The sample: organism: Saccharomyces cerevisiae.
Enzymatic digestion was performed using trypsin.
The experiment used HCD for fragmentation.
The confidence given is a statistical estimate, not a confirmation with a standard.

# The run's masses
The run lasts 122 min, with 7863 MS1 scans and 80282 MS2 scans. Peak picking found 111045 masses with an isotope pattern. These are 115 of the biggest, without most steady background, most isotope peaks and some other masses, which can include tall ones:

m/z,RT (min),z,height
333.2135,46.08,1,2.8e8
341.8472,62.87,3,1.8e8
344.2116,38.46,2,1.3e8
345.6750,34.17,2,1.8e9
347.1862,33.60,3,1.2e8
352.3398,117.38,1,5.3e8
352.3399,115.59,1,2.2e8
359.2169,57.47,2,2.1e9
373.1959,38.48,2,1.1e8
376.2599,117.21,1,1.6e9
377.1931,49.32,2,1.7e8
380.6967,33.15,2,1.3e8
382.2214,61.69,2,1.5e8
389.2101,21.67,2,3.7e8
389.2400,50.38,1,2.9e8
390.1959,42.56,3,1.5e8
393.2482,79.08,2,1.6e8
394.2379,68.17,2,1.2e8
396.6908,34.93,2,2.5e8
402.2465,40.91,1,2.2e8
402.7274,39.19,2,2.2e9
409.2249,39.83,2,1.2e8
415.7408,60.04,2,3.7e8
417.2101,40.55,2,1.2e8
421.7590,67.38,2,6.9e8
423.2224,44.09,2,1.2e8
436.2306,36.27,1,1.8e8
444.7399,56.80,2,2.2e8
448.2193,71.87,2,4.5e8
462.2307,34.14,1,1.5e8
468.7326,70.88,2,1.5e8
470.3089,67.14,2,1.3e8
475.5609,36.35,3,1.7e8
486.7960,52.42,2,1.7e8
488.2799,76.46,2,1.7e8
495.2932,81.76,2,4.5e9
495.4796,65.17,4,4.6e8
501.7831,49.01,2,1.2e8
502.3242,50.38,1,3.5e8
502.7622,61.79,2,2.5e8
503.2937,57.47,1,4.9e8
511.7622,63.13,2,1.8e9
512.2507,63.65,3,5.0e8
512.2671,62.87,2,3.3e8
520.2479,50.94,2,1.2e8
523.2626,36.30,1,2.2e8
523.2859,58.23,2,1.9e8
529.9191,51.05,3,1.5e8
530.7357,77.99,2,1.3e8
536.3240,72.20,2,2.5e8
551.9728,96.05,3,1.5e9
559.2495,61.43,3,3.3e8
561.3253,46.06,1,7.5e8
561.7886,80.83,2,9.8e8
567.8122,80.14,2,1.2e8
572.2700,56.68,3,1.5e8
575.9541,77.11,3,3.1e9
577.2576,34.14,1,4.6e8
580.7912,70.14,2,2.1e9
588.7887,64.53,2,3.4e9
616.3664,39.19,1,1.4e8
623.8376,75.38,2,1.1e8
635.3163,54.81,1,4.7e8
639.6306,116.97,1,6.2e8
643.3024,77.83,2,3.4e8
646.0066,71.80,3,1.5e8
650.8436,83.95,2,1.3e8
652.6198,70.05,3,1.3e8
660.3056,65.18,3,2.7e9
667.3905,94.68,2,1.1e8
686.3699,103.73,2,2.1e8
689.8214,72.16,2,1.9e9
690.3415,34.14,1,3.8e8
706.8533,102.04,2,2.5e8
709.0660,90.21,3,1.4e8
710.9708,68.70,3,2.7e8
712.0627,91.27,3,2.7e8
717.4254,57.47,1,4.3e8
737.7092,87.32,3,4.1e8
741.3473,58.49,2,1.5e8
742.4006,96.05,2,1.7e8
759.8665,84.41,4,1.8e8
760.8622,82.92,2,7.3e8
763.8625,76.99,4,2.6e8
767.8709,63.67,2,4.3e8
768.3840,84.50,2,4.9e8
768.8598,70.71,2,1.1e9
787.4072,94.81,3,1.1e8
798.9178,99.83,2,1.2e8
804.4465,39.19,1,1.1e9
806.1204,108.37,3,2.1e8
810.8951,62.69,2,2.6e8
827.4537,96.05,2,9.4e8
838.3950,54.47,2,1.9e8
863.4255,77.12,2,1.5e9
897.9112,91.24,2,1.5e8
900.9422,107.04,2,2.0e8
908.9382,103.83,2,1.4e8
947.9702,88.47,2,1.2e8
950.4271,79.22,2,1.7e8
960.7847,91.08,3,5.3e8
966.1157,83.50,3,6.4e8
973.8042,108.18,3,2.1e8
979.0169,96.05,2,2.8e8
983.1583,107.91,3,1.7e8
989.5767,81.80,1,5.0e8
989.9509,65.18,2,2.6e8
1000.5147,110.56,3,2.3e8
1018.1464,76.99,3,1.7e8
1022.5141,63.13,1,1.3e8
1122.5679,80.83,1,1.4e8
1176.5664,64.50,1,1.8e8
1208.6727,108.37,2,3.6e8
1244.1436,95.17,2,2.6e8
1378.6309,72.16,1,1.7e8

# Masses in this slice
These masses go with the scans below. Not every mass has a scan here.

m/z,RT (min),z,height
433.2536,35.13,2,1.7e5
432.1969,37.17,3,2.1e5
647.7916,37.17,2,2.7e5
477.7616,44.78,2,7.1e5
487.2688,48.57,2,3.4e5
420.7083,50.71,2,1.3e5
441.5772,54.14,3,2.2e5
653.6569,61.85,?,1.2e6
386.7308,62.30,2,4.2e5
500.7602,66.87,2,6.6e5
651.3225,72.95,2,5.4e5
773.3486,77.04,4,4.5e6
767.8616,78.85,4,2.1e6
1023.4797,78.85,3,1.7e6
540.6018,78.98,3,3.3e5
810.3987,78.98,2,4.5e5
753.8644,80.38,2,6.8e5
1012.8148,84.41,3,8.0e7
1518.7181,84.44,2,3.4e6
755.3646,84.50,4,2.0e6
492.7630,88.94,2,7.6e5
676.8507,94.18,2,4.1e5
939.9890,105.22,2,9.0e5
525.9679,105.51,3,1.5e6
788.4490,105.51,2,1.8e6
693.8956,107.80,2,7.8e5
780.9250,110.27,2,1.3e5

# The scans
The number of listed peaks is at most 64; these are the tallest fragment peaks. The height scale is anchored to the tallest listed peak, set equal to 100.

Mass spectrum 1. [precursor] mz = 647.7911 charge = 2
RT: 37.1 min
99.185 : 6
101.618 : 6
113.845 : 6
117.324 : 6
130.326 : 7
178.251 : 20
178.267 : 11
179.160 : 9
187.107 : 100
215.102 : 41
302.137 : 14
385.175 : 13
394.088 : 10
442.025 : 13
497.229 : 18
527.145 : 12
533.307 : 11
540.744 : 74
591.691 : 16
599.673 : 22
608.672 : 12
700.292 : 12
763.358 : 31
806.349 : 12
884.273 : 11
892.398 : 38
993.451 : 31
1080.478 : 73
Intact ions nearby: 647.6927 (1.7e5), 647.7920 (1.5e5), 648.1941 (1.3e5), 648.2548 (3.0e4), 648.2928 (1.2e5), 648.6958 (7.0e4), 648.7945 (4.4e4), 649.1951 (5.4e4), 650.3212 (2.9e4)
Proposed sequence: DVSTEDDETRK (very strong, 99%)
Interpreted peaks: a2 187.107, y9++ 540.744, y9 1080.478, b2 215.102, y7 892.398, y8 993.451, y6 763.358, y8++ 497.229, b3 302.137, b4-H2O 385.175, y4 533.307

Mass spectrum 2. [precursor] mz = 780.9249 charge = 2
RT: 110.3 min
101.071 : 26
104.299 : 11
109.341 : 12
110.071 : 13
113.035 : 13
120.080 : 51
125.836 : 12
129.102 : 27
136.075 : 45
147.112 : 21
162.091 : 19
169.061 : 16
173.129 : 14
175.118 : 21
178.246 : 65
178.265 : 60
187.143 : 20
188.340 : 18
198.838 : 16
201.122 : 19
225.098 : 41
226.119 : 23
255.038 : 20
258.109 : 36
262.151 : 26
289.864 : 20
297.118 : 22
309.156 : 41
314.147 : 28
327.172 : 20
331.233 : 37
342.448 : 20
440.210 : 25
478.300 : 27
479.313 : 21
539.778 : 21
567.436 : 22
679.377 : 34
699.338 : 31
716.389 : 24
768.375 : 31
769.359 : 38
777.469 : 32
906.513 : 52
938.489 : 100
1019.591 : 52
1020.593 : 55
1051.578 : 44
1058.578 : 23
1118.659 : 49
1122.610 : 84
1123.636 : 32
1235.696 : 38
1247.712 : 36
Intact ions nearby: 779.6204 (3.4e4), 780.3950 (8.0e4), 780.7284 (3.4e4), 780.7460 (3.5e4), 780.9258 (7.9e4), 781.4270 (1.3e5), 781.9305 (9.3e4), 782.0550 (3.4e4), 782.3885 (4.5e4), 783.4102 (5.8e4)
Proposed sequence: ANQEVLEWLFALK (very strong, 99%)
Interpreted peaks: y8 iso1 1020.593, y7 906.513, y8 1019.591, F immonium 120.080, y9 1118.659, y3 331.233, y10 1247.712, y11-H2O++ 679.377, y6 777.469, b3 314.147, y4 478.300, y1-H2O 129.102, Q immonium 101.071, b3-NH3 297.118, y1 147.112, b2-NH3 169.061

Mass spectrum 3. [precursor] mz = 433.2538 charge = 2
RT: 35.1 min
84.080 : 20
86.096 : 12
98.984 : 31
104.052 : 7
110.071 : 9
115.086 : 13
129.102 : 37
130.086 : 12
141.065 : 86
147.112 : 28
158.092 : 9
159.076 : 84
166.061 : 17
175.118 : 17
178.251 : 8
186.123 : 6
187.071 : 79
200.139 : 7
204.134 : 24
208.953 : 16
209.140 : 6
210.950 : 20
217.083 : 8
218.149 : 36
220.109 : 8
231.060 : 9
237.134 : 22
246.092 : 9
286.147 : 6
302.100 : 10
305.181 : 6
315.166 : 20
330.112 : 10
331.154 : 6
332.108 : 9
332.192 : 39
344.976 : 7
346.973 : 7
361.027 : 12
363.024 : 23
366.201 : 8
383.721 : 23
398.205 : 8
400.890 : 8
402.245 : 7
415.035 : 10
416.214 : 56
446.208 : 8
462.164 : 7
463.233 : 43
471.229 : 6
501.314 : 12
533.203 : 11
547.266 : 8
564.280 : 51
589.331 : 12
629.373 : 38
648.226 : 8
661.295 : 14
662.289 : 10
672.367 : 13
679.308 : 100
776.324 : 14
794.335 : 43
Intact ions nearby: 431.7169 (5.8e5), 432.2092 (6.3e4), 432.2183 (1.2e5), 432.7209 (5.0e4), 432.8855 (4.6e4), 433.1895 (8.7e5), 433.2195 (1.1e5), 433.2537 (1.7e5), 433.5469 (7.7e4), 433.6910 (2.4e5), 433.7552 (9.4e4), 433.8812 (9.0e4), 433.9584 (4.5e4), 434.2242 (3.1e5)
Proposed sequence: VHQVVQR (strong, 90%)
Interpreted peaks: y5 629.373, y6++ 383.721, b2 237.134, y1 175.118, y4 501.314, y1-NH3 158.092, H immonium 110.071, y3 402.245, a2 209.140
Further peaks fit a co-eluting peptide: ADDTMNAK [z=2] - y1 147.112, b2 187.071, y2 218.149, b3 302.100, y3 332.192, y4 463.233, y5 564.280, b6 648.226, y6 679.308, y7 794.335

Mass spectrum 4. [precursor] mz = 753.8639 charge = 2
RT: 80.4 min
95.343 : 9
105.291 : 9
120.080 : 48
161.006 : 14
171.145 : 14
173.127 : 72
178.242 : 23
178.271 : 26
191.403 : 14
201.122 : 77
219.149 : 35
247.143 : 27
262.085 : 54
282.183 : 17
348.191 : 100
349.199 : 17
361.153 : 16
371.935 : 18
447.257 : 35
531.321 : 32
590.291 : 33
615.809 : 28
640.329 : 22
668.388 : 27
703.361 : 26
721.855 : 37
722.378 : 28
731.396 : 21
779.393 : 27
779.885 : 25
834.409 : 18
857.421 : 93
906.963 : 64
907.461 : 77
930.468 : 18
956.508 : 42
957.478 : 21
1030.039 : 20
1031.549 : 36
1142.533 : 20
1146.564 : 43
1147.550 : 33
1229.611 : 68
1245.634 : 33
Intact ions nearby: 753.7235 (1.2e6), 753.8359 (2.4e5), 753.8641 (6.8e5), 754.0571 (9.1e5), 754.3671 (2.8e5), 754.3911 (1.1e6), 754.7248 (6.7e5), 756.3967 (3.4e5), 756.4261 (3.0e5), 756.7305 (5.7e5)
Proposed sequence: NM(ox)VDTNLLQDATR (strong, 90%)
Interpreted peaks: b2 262.085, y10 1146.564, y9 1031.549, y11 1245.634, y5 590.291, y6 703.361, b10-H2O 1142.533, b3 361.153

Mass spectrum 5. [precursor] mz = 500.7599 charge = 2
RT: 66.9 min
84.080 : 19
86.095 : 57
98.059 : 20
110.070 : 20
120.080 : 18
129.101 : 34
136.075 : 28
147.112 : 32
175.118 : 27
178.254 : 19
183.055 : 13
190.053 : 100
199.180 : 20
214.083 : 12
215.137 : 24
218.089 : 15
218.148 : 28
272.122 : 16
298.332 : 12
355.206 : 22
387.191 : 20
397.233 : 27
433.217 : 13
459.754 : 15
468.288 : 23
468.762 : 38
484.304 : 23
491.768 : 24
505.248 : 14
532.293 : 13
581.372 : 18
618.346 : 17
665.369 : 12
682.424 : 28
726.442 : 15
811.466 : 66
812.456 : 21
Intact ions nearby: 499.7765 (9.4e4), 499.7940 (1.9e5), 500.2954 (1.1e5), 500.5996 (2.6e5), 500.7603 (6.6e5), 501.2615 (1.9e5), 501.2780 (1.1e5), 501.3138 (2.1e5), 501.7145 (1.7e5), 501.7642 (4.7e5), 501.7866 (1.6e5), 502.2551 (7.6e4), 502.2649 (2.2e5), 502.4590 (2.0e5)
Proposed sequence: (ac)-M(ox)ETLLHAK (very strong, 99%)
Interpreted peaks: b1 190.053, y7 811.466, L/I immonium 86.095, prec-CH4SO++ 468.762, y1-H2O 129.101, y1 147.112, y2 218.148, y6 682.424, y7-H2O++ 397.233, int. TL 215.137, y4 468.288, y3 355.206, H immonium 110.070, K-NH3 immonium 84.080, y5 581.372

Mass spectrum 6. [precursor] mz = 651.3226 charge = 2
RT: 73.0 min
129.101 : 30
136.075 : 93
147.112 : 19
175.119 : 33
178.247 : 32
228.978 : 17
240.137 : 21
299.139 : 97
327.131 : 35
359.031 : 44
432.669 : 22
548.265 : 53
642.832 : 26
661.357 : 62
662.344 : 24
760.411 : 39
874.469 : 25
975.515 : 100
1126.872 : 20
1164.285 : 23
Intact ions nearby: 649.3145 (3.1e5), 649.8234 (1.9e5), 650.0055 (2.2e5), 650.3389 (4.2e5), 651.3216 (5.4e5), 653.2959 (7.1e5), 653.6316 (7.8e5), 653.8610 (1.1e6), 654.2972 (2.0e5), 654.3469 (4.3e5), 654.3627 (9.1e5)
Proposed sequence: YYTNVLSNAEK (very strong, 99%)
Interpreted peaks: y9 975.515, a2 299.139, Y immonium 136.075, y6 661.357, y5 548.265, y7 760.411, b2 327.131, y1-H2O 129.101, y8 874.469, y1 147.112

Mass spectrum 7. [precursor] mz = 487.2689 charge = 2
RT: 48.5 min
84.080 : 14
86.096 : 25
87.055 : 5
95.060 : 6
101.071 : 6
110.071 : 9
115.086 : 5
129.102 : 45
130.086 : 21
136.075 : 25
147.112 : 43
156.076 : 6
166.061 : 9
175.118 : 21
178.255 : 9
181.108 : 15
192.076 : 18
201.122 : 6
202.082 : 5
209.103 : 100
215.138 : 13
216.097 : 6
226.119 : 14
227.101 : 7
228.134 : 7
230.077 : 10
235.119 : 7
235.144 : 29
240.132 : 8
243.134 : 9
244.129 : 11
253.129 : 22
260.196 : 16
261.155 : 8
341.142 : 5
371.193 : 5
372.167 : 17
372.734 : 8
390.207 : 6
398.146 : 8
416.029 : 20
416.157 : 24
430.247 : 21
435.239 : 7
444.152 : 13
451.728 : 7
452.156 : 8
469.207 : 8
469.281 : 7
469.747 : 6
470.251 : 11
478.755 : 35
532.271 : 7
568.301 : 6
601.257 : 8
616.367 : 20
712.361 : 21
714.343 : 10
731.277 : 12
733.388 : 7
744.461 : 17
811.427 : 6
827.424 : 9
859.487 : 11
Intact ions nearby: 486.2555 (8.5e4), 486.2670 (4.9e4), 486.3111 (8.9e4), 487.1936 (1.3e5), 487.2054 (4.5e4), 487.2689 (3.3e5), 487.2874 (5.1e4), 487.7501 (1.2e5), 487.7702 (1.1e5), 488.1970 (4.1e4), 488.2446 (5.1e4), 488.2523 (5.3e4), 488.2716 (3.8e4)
Proposed sequence: NDKNELLK (very strong, 99%)
Interpreted peaks: y1-H2O 129.102, y1 147.112, prec-NH3++ 478.755, L/I immonium 86.096, y7++ 430.247, y1-NH3 130.086, y5 616.367, y6 744.461, y2 260.196, K-NH3 immonium 84.080, y7 859.487, b6 714.343, b2 230.077, b7 827.424, b5 601.257, y6++ 372.734, a1 87.055, b3-NH3 341.142, a2 202.082

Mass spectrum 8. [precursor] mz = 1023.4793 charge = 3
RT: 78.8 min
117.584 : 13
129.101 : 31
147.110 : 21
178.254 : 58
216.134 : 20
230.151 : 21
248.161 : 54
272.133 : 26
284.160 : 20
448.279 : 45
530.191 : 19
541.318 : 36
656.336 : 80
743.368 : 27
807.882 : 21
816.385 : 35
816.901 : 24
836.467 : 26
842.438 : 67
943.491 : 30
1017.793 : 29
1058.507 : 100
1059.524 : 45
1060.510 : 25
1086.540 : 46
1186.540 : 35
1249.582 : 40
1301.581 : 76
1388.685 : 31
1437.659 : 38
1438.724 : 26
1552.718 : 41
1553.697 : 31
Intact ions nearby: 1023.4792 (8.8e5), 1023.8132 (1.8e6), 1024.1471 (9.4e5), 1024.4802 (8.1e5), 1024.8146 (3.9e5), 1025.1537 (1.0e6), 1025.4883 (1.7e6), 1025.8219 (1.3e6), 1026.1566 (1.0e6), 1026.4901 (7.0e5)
Proposed sequence: RDGVLDSVTDQDSKDSTYSM(diox)SSTLSLTK (strong, 85%)
Interpreted peaks: b10 1058.507, b6 656.336, b12 1301.581, b8 842.438, y2 248.161, y10 1086.540, y4 448.279, y14 1552.718, y11 1249.582, y13 1437.659, b5 541.318, b15++ 816.385, y1-H2O 129.101, b9 943.491, prec-NH3+++ 1017.793, b7 743.368, b2 272.133, y8 836.467, y1 147.110, y2-H2O 230.151, int. SK 216.134

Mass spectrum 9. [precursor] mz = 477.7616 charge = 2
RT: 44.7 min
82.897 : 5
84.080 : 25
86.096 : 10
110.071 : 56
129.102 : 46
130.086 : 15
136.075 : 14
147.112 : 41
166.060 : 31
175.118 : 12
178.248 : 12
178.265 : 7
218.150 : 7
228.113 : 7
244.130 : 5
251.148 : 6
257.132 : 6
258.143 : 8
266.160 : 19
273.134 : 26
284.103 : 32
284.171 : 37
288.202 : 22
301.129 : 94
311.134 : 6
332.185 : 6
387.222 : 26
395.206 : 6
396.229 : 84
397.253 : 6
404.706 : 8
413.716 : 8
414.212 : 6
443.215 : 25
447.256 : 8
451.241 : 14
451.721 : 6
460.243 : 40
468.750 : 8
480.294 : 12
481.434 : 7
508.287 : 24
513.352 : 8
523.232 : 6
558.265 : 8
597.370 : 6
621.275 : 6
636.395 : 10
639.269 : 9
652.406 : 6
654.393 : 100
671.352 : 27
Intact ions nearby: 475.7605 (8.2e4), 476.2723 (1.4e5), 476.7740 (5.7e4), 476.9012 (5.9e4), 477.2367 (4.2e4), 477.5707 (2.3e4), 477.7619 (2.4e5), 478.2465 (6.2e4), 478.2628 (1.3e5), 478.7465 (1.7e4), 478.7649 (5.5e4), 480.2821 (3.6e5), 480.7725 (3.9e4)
Proposed sequence: YHGSILHK (very strong, 99%)
Interpreted peaks: y6 654.393, b2 301.129, y7++ 396.229, H immonium 110.071, y1-H2O 129.102, y1 147.112, y2 284.171, b6 671.352, y7-H2O++ 387.222, a2 273.134, K-NH3 immonium 84.080, y2-H2O 266.160, y1-NH3 130.086, Y immonium 136.075, L/I immonium 86.096, int. GSI 258.143, b7++ 404.706, b5 558.265, int. HGSI 395.206, y3 397.253, int. LH 251.148, y5 597.370

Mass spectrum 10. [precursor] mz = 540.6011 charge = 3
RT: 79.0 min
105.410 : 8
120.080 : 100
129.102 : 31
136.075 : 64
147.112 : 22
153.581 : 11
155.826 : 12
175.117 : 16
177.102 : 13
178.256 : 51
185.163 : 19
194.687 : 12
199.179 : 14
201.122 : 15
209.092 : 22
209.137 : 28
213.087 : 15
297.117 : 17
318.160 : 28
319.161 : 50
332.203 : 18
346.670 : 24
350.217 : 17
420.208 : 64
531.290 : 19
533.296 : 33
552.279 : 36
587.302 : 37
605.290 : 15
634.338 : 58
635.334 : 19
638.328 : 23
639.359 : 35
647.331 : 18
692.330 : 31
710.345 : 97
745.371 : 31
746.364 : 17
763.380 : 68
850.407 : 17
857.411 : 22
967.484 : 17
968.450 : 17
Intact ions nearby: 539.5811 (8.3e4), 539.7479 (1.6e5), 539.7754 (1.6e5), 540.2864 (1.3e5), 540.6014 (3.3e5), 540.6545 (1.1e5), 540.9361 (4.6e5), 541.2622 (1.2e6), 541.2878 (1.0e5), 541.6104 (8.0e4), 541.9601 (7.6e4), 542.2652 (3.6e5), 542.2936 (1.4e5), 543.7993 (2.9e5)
Proposed sequence: HVLSDTGFETLTGDK (very strong, 99%)
Interpreted peaks: F immonium 120.080, b7 710.345, y7 763.380, y4 420.208, y6 634.338, y3 319.161, b5 552.279, y5 533.296, y7-H2O 745.371, y1-H2O 129.102, y13++ 692.330, b6-H2O++ 318.160, a2 209.137, b7-H2O++ 346.670, b8 857.411, y1 147.112, b3-H2O 332.203, b9-H2O 968.450, b3 350.217, int. LS 201.122

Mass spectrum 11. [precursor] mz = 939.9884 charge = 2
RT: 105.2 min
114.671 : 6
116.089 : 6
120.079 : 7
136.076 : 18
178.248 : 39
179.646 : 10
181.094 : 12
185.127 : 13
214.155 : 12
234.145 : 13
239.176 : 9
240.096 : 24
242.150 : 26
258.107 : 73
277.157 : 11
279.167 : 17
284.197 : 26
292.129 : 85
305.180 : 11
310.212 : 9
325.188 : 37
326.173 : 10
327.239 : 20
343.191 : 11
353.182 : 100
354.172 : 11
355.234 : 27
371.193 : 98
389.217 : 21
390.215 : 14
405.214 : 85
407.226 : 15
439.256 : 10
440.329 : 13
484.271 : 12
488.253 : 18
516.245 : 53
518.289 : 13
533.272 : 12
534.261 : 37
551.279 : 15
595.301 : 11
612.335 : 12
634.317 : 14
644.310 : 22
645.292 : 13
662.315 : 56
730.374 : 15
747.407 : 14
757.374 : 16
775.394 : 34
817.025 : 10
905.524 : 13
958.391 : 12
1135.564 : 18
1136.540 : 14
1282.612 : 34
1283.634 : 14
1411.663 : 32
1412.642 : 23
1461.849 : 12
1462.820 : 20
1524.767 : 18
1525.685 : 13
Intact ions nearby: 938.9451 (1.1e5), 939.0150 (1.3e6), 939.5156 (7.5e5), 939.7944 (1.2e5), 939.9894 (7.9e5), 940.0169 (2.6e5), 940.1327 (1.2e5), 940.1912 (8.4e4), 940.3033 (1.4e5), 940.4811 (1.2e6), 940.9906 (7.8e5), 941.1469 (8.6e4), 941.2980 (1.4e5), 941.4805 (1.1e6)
Proposed sequence: LGLALEFDDSTGELLASK (strong, 90%)
Interpreted peaks: y12 1282.612, y13 1411.663, b4 355.234, b3 284.197, a4 327.239, y11 1135.564, y14 1524.767, y2 234.145, y3 305.180, F immonium 120.079

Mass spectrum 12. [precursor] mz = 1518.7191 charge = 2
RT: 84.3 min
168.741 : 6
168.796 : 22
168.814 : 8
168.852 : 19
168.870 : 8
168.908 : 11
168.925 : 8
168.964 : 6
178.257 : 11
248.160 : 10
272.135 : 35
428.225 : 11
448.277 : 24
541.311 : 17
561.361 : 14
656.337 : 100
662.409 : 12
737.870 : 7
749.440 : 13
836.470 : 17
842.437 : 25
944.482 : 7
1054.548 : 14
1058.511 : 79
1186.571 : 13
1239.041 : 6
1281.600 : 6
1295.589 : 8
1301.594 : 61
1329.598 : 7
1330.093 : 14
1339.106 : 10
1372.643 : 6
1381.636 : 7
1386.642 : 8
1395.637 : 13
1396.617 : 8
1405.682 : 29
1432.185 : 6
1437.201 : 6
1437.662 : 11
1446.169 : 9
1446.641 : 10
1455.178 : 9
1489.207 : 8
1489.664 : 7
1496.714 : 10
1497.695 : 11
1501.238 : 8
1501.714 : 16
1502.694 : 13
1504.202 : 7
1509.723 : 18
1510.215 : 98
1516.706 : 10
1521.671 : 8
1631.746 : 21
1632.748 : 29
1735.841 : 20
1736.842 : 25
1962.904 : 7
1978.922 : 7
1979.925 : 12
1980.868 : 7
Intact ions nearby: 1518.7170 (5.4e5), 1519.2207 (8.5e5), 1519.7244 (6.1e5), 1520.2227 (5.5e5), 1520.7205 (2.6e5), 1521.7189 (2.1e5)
Relative to scan 8, the neutral mass is about 31.99 Da lighter. Recurring here: that scan's b5, b6, b8, b10, b12, y2, y4 and y8. Moved by the same mass: scan 8's y10 to 1054.548, y13 to 1405.682.
Proposed sequence: RDGVLDSVTDQDSKDSTYSMSSTLSLTK (very strong, 99%)
Interpreted peaks: b6 656.337, prec-NH3++ 1510.215, b10 1058.511, b12 1301.594, b2 272.135, b15 iso1 1632.748, y13 1405.682, y16 iso1 1736.842, b8 842.437, y4 448.277, b15 1631.746, y16 1735.841, prec-H2O++ 1509.723, b5 541.311, y8 836.470, y10 1054.548, y5 561.361, b25-NH3++ 1330.093, b11 1186.571, y14-H2O 1502.694, y7 749.440, y18 iso1 1979.925, y6 662.409, b4 428.225, y2 248.160, b26-NH3++ 1386.642, b25-H2O++ 1329.598, y18 1978.922

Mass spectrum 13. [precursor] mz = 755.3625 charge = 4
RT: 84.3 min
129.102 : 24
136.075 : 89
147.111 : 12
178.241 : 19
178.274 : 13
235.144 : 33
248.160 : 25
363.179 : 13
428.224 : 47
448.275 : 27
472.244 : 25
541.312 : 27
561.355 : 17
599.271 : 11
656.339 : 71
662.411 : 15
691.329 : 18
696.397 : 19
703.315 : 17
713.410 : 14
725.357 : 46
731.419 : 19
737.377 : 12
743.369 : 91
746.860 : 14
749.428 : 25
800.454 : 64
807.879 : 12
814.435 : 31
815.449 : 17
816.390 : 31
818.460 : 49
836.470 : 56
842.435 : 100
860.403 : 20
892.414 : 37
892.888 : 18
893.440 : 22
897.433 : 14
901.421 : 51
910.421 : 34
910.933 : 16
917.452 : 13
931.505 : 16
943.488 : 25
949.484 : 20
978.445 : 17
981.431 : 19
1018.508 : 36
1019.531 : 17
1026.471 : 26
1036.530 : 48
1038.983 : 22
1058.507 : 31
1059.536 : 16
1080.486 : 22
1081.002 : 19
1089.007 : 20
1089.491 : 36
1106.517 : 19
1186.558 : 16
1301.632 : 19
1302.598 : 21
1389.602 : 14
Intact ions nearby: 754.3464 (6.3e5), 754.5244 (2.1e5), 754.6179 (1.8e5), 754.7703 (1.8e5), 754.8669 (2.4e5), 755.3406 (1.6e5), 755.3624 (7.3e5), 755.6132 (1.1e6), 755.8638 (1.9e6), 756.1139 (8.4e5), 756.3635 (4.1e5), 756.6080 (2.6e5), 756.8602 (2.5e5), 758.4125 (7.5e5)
Proposed sequence: RDGVLDSVTDQDSKDSTYS(-h2o)MSSTLSLTK (very weak, 30%); or RDGVLDSVTDQDSKDSTYSMSS(-h2o)TLSLTK (very weak, 30%); or RDGVLDSVTDQDSKDSTYSMS(-h2o)STLSLTK (very weak, 25%)
Positional isomers that this scan does not fully resolve.
Interpreted peaks, assuming the first: b8 842.435, b7 743.369, Y immonium 136.075, b6 656.339, y8 836.470, b17-H2O++ 901.421, y8-H2O 818.460, y10 1036.530, b4 428.224, b7-H2O 725.357, y10-H2O 1018.508, b17++ 910.421, b10 1058.507, b15++ 816.390, a8 814.435, b5 541.312, y4 448.275, b19++ 1026.471, b9++ 472.244, y2 248.160, y7 749.428, b9 943.488, y1-H2O 129.102, y20-NH3++ 1080.486, y9-H2O 949.484, y20++ 1089.007, y7-H2O 731.419, y5 561.355, b11 1186.558, y6 662.411, y25+++ 897.433, b7-H2O++ 363.179, y1 147.111, b15-NH3++ 807.879

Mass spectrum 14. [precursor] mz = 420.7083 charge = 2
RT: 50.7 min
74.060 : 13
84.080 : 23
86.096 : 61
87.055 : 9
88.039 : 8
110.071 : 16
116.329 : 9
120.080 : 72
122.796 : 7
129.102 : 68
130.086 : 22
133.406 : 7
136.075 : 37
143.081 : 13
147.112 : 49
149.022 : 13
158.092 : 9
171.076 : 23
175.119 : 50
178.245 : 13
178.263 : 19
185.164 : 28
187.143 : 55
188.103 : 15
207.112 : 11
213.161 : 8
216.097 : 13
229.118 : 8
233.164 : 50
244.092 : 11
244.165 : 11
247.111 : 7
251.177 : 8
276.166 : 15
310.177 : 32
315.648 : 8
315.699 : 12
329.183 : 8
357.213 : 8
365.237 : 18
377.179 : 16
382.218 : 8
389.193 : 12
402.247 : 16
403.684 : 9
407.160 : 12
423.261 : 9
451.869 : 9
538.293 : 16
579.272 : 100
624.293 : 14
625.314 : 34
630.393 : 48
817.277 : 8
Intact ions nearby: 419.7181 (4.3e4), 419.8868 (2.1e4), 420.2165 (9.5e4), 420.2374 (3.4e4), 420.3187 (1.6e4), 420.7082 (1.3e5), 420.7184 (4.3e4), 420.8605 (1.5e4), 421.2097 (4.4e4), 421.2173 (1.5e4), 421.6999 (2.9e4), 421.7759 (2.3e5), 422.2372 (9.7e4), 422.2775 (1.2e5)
Proposed sequence: NTSDLYK (very strong, 98%)
Interpreted peaks: y1-H2O 129.102, L/I immonium 86.096, y1 147.112, Y immonium 136.075, y5 625.314, y2 310.177, K-NH3 immonium 84.080, y1-NH3 130.086, y4 538.293, a2 188.103, b2 216.097, T immonium 74.060, y3 423.261, a1 87.055, D immonium 88.039

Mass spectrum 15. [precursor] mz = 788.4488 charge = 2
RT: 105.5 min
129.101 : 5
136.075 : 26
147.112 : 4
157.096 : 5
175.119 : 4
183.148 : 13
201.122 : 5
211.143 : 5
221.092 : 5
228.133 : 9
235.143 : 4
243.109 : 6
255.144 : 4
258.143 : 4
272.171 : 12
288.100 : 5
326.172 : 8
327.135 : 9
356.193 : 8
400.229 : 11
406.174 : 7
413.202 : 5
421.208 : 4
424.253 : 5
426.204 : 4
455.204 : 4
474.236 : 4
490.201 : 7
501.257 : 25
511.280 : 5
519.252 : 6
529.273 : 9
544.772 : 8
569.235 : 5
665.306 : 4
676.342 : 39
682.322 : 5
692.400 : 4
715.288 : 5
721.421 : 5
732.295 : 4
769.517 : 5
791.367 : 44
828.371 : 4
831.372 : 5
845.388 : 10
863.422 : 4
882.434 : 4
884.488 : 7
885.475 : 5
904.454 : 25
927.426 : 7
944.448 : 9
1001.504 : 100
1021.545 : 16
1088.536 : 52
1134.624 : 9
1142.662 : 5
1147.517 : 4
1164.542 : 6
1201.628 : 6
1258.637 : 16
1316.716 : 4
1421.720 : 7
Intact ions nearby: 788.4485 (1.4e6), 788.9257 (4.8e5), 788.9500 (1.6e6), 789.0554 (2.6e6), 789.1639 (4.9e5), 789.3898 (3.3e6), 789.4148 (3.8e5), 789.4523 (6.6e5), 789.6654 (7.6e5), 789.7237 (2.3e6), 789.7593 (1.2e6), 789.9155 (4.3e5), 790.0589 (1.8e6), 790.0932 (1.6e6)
Proposed sequence: GVATLIHYGLQYLK (very strong, 99%)
Interpreted peaks: Y immonium 136.075, y8 1021.545, y9 1134.624, b3 228.133, y7 884.488, b5-H2O 424.253, y6 721.421, b2 157.096, y8++ 511.280, a2 129.101, b7 692.400, b12 1316.716, y1 147.112

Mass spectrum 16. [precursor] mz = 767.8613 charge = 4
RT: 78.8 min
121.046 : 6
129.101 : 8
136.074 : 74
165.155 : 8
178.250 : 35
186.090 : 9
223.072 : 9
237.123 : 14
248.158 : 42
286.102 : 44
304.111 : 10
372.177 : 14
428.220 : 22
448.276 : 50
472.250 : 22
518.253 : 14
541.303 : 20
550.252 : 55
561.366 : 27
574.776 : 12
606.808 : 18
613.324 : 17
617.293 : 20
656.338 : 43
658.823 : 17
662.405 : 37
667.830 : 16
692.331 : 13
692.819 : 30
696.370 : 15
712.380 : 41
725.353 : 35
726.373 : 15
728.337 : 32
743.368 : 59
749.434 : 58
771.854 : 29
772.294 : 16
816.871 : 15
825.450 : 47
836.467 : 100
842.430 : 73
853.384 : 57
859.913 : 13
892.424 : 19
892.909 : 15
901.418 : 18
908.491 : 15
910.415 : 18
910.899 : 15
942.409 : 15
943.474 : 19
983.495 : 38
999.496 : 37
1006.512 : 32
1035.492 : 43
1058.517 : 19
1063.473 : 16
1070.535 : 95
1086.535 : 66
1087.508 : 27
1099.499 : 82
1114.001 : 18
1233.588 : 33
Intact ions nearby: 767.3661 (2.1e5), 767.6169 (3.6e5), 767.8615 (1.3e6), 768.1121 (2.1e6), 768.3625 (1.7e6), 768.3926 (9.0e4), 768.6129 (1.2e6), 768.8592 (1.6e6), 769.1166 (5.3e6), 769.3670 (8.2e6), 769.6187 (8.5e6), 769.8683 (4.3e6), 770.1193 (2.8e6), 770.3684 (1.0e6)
The same neutral mass as scan 8, at another charge and at about the same time. Recurring here: that scan's b7, b8, b9, b10, y2, y4, y8 and y10.
Proposed sequence: RDGVLDSVTDQDSKDSTYSM(diox)SSTLSLTK (strong, 90%)
Interpreted peaks: y8 836.467, Y immonium 136.074, b8 842.430, y10 1086.535, b7 743.368, y7 749.434, y4 448.276, int. DST-H2O 286.102, b6 656.338, y2 248.158, y9 999.496, y6 662.405, b7-H2O 725.353, y5 561.366, b4 428.220, b9++ 472.250, b5 541.303, b9 943.474, b10 1058.517, b17-H2O++ 901.418, y20++ 1114.001, b17++ 910.415, y19++ 1063.473, int. DST 304.111, y1-H2O 129.101

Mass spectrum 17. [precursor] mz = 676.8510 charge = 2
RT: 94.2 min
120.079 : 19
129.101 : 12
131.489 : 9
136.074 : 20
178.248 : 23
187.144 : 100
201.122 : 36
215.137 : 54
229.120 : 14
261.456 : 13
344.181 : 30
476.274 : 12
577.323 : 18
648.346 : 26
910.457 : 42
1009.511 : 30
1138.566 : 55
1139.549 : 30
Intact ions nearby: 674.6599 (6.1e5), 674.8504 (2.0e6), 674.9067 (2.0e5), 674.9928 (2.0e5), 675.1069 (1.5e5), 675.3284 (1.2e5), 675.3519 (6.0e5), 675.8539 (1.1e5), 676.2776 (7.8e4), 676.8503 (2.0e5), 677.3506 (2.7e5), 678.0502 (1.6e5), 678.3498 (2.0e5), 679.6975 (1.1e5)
Proposed sequence: TLEVDFATELSK (very strong, 99%)
Interpreted peaks: a2 187.144, y10 1138.566, b2 215.137, y8 910.457, int. LS 201.122, y9 1009.511, b3 344.181, y6 648.346, F immonium 120.079, y5 577.323, int. EV 229.120, y1-H2O 129.101, y4 476.274

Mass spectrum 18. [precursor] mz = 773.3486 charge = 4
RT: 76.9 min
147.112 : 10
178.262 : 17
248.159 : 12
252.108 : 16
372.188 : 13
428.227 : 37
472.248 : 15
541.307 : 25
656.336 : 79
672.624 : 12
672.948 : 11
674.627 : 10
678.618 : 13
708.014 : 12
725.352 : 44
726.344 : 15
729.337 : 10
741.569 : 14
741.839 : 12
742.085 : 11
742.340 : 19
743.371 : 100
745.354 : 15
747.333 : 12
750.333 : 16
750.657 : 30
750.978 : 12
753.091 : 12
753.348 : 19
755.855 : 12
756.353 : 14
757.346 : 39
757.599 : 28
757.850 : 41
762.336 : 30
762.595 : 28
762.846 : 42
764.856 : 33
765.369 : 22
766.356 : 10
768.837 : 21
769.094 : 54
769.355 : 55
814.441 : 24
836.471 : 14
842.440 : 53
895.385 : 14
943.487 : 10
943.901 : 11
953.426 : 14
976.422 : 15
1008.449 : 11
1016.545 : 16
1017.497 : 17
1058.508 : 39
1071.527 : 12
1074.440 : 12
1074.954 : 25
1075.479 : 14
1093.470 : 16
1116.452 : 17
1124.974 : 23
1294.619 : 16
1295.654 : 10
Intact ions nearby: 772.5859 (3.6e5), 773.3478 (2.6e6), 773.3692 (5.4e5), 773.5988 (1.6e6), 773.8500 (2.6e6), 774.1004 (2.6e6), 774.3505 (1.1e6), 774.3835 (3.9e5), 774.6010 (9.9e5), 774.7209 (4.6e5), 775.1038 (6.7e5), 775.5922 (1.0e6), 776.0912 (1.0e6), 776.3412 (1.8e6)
Proposed sequence: RDGVLDSVTDQDSKDSTYSM(ox)SSTLSLTK + a calcium ion in place of two protons (+37.947 Da) (site open) (weak, 40%)
Interpreted peaks: b7 743.371, b6 656.336, prec-NH3++++ 769.094, b8 842.440, b7-H2O 725.352, prec-CH4SO++++ iso2 757.850, b10 1058.508, prec-CH4SO++++ 757.346, b4 428.227, prec-CH4SO++++ iso1 757.599, b5 541.307, a8 814.441, y20++ 1124.974, prec-H2O++++ 768.837, y20-NH3++ 1116.452, y20+++ 750.333, b7-NH3 726.344, b9++ 472.248, y8 836.471, y16++ 895.385, b7++ 372.188, y19++ 1074.440, y2 248.159, y17-H2O++ 943.901, y1 147.112, b9 943.487

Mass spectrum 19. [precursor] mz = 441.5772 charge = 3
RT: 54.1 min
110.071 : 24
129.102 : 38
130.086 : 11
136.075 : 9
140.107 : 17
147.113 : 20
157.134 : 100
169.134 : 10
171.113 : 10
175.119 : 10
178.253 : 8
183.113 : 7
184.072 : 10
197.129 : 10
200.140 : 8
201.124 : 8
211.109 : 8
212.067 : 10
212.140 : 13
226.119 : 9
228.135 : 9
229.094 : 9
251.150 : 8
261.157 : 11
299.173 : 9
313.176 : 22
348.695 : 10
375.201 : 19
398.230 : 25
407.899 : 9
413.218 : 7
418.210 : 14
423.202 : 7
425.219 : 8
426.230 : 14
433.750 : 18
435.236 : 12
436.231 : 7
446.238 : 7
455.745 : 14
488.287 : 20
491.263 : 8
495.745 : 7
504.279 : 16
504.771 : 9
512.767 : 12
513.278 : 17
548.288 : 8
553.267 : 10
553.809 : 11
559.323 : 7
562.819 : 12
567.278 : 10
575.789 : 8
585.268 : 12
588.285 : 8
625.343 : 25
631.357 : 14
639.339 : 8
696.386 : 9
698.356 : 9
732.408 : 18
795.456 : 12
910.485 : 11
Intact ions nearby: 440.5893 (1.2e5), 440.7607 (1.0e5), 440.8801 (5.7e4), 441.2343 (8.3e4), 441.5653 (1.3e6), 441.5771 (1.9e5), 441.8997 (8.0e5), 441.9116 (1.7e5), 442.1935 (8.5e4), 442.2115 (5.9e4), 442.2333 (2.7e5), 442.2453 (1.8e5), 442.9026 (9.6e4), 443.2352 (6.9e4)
Proposed sequence: TPVGVHTGSALQR (very strong, 99%)
Interpreted peaks: H immonium 110.071, b8++ 375.201, y7 732.408, y10++ 513.278, y10-H2O++ 504.279, y8-H2O++ 426.230, y6 631.357, y8++ 435.236, y11++ 562.819, y11-H2O++ 553.809, a2 171.113, y1 175.119, y12+++ 407.899, y10-NH3++ 504.771

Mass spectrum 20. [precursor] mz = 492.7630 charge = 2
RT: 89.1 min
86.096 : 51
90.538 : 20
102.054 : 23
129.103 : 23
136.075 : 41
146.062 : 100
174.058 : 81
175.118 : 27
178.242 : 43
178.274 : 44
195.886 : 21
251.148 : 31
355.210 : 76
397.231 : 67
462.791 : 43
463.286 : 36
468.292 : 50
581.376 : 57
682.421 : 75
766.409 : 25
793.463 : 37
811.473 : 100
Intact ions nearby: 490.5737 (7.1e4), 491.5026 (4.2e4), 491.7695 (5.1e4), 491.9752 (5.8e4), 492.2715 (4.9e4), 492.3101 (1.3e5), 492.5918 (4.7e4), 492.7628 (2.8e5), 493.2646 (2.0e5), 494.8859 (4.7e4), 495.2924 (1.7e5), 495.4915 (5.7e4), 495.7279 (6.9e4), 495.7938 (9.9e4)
Compared with scan 5, the neutral mass is about 15.99 Da lighter. The peaks in common include that scan's y3, y4, y5, y6 and y7. Shifted by that mass: scan 5's b1 to 174.058.
Proposed sequence: (ac)-METLLHAK (very strong, 99%)
Interpreted peaks: y7 811.473, a1 146.062, b1 174.058, y3 355.210, y6 682.421, y7-H2O++ 397.231, y5 581.376, L/I immonium 86.096, y4 468.292, y7-H2O 793.463, int. LH 251.148, E immonium 102.054, y1-H2O 129.103

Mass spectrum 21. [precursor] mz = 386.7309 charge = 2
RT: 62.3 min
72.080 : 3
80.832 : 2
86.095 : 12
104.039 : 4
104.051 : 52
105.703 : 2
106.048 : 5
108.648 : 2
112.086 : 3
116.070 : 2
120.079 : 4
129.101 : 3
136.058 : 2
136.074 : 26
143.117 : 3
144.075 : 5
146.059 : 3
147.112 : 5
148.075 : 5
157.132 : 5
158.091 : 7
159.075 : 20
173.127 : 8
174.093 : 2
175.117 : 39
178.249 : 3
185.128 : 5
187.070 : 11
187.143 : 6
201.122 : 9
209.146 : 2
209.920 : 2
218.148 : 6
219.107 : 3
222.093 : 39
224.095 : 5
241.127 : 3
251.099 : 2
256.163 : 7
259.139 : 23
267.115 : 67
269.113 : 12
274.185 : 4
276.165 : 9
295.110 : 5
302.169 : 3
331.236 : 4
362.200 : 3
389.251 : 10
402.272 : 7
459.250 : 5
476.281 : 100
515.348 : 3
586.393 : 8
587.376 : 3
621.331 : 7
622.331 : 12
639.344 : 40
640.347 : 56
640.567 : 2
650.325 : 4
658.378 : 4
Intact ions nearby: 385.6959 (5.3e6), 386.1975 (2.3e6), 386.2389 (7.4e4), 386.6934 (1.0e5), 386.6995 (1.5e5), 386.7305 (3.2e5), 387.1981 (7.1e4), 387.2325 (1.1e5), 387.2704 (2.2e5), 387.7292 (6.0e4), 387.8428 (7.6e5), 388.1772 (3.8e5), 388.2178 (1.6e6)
Proposed sequence: DAAIALAK (moderate, 80%)
Interpreted peaks: a2 159.075, L/I immonium 86.095, b2 187.070, y2-NH3 201.122, y6 586.393, y4 402.272, y2 218.148, y1 147.112, y3 331.236, y1-H2O 129.101, y5 515.348

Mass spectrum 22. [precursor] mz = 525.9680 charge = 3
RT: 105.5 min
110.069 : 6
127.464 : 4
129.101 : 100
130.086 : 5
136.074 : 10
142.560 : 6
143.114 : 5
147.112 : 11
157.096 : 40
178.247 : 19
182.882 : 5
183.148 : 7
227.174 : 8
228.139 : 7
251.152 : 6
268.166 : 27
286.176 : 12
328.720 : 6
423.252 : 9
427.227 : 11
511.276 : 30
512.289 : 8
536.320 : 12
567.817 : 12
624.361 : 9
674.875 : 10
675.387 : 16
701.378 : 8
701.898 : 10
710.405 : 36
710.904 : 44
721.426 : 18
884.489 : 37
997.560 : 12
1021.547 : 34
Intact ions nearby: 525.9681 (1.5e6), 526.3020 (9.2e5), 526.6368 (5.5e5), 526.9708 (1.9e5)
The same neutral mass as scan 15, at another charge and at about the same time. Shared peaks include scan 15's b2, y1, y6, y7, y8 and y8++.
Proposed sequence: GVATLIHYGLQYLK (very strong, 99%)
Interpreted peaks: a2 129.101, y12++ iso1 710.904, b2 157.096, y7 884.489, y12++ 710.405, y8 1021.547, y8++ 511.276, int. ATL-H2O 268.166, y6 721.426, int. ATL 286.176, y9++ 567.817, y1 147.112, y12-NH3++ 701.898, Y immonium 136.074, y11++ 674.875, y3 423.252, y10++ 624.361, int. LI 227.174, H immonium 110.069, int. IH 251.152, y1-NH3 130.086

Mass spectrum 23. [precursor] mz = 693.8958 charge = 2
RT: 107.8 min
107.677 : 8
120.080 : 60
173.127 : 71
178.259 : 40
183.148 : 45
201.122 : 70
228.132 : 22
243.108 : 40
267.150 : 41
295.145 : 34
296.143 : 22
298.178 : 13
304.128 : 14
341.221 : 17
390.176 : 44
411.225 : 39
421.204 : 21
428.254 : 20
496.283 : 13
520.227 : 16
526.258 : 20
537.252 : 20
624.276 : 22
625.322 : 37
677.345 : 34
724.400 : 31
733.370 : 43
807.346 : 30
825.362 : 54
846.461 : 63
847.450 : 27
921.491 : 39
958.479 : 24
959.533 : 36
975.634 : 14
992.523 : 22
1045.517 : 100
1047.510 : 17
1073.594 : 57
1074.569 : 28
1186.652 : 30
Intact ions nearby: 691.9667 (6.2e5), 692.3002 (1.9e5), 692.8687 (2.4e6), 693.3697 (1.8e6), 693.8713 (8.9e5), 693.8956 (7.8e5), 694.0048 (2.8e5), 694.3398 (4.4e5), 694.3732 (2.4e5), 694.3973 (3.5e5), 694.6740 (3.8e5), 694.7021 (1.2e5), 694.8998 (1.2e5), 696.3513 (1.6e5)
Proposed sequence: SLLNLLNETLEK (strong, 90%)
Interpreted peaks: a2 173.127, b2 201.122, y7 846.461, y9 1073.594, y6 733.370, b4-NH3 411.225, y8 959.533, y10 1186.652, b4 428.254

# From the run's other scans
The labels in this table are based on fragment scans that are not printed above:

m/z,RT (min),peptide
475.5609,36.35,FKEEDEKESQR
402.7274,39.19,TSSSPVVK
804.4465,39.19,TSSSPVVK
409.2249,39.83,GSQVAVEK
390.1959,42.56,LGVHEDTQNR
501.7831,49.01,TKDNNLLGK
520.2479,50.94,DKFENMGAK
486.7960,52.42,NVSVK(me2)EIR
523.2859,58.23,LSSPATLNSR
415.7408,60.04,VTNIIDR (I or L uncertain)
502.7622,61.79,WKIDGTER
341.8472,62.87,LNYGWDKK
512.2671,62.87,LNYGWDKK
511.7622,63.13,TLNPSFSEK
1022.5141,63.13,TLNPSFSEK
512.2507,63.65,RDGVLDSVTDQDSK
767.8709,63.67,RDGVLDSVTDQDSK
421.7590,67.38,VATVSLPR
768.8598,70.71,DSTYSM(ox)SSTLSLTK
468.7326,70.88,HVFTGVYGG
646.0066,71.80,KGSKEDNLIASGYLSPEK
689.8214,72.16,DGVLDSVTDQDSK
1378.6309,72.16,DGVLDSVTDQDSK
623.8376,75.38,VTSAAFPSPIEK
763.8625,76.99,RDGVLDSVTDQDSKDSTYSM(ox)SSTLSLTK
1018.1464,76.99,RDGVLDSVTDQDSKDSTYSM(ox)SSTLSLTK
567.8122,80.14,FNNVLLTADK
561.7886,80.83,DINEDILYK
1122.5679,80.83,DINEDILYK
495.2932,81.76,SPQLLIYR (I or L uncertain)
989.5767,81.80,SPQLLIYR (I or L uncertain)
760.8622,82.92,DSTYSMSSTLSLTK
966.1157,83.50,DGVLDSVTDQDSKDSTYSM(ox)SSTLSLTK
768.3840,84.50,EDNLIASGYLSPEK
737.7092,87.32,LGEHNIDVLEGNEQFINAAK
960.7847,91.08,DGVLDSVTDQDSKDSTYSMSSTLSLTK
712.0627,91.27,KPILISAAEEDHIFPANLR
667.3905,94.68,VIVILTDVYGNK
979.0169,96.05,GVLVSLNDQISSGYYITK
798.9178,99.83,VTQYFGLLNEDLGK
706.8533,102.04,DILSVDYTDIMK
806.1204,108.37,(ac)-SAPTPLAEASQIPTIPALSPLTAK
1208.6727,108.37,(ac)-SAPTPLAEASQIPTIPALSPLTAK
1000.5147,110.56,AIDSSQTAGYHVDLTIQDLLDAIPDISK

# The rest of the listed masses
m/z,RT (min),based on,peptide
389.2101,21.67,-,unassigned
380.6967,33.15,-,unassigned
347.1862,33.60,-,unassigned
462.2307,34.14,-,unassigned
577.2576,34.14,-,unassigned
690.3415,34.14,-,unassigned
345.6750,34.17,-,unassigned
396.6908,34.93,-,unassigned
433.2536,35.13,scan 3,VHQVVQR
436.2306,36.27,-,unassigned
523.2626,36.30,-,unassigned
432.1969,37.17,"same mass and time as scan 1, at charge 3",DVSTEDDETRK
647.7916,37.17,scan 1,DVSTEDDETRK
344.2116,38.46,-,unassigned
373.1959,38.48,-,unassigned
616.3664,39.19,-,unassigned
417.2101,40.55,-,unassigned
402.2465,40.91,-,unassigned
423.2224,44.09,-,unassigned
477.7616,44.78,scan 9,YHGSILHK
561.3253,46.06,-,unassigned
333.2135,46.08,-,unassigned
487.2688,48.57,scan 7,NDKNELLK
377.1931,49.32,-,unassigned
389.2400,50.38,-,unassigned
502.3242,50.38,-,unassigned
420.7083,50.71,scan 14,NTSDLYK
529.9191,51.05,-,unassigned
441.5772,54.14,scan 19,TPVGVHTGSALQR
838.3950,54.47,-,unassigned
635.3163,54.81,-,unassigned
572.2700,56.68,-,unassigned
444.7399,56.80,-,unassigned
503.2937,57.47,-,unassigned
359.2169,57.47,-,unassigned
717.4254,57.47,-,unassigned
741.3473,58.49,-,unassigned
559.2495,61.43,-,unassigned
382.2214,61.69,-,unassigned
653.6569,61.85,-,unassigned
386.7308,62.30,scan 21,DAAIALAK (uncertain)
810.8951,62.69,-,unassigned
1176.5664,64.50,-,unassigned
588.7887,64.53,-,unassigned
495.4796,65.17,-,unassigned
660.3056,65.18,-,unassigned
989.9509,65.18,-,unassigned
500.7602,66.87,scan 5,(ac)-M(ox)ETLLHAK
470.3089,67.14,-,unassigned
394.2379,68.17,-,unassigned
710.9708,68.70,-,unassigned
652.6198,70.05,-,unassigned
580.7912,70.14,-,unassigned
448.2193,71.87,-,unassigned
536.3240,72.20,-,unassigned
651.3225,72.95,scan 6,YYTNVLSNAEK
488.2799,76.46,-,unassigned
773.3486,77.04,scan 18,RDGVLDSVTDQDSKDSTYSM(ox)SSTLSLTK + a calcium ion in place of two protons (+37.947 Da) (site open) (only a guess)
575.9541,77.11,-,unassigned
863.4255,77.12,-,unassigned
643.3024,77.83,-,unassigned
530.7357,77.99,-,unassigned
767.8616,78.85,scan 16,RDGVLDSVTDQDSKDSTYSM(diox)SSTLSLTK
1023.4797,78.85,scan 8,RDGVLDSVTDQDSKDSTYSM(diox)SSTLSLTK
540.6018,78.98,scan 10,HVLSDTGFETLTGDK
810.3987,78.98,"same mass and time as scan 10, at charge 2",HVLSDTGFETLTGDK
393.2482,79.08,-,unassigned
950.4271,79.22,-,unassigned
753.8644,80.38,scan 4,NM(ox)VDTNLLQDATR
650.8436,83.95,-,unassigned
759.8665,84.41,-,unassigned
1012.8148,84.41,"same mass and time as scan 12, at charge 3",RDGVLDSVTDQDSKDSTYSMSSTLSLTK
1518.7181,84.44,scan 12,RDGVLDSVTDQDSKDSTYSMSSTLSLTK
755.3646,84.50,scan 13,RDGVLDSVTDQDSKDSTYS(-h2o)MSSTLSLTK (site uncertain)
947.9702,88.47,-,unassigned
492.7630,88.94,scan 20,(ac)-METLLHAK
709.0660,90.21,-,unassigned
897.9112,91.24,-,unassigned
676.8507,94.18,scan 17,TLEVDFATELSK
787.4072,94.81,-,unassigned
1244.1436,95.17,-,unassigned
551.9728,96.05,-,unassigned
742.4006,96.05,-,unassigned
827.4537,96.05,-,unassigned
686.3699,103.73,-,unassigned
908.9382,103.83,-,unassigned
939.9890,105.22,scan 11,LGLALEFDDSTGELLASK
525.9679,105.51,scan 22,GVATLIHYGLQYLK
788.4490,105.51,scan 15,GVATLIHYGLQYLK
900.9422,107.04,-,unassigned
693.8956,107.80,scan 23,SLLNLLNETLEK
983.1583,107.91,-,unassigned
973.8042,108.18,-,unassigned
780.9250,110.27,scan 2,ANQEVLEWLFALK
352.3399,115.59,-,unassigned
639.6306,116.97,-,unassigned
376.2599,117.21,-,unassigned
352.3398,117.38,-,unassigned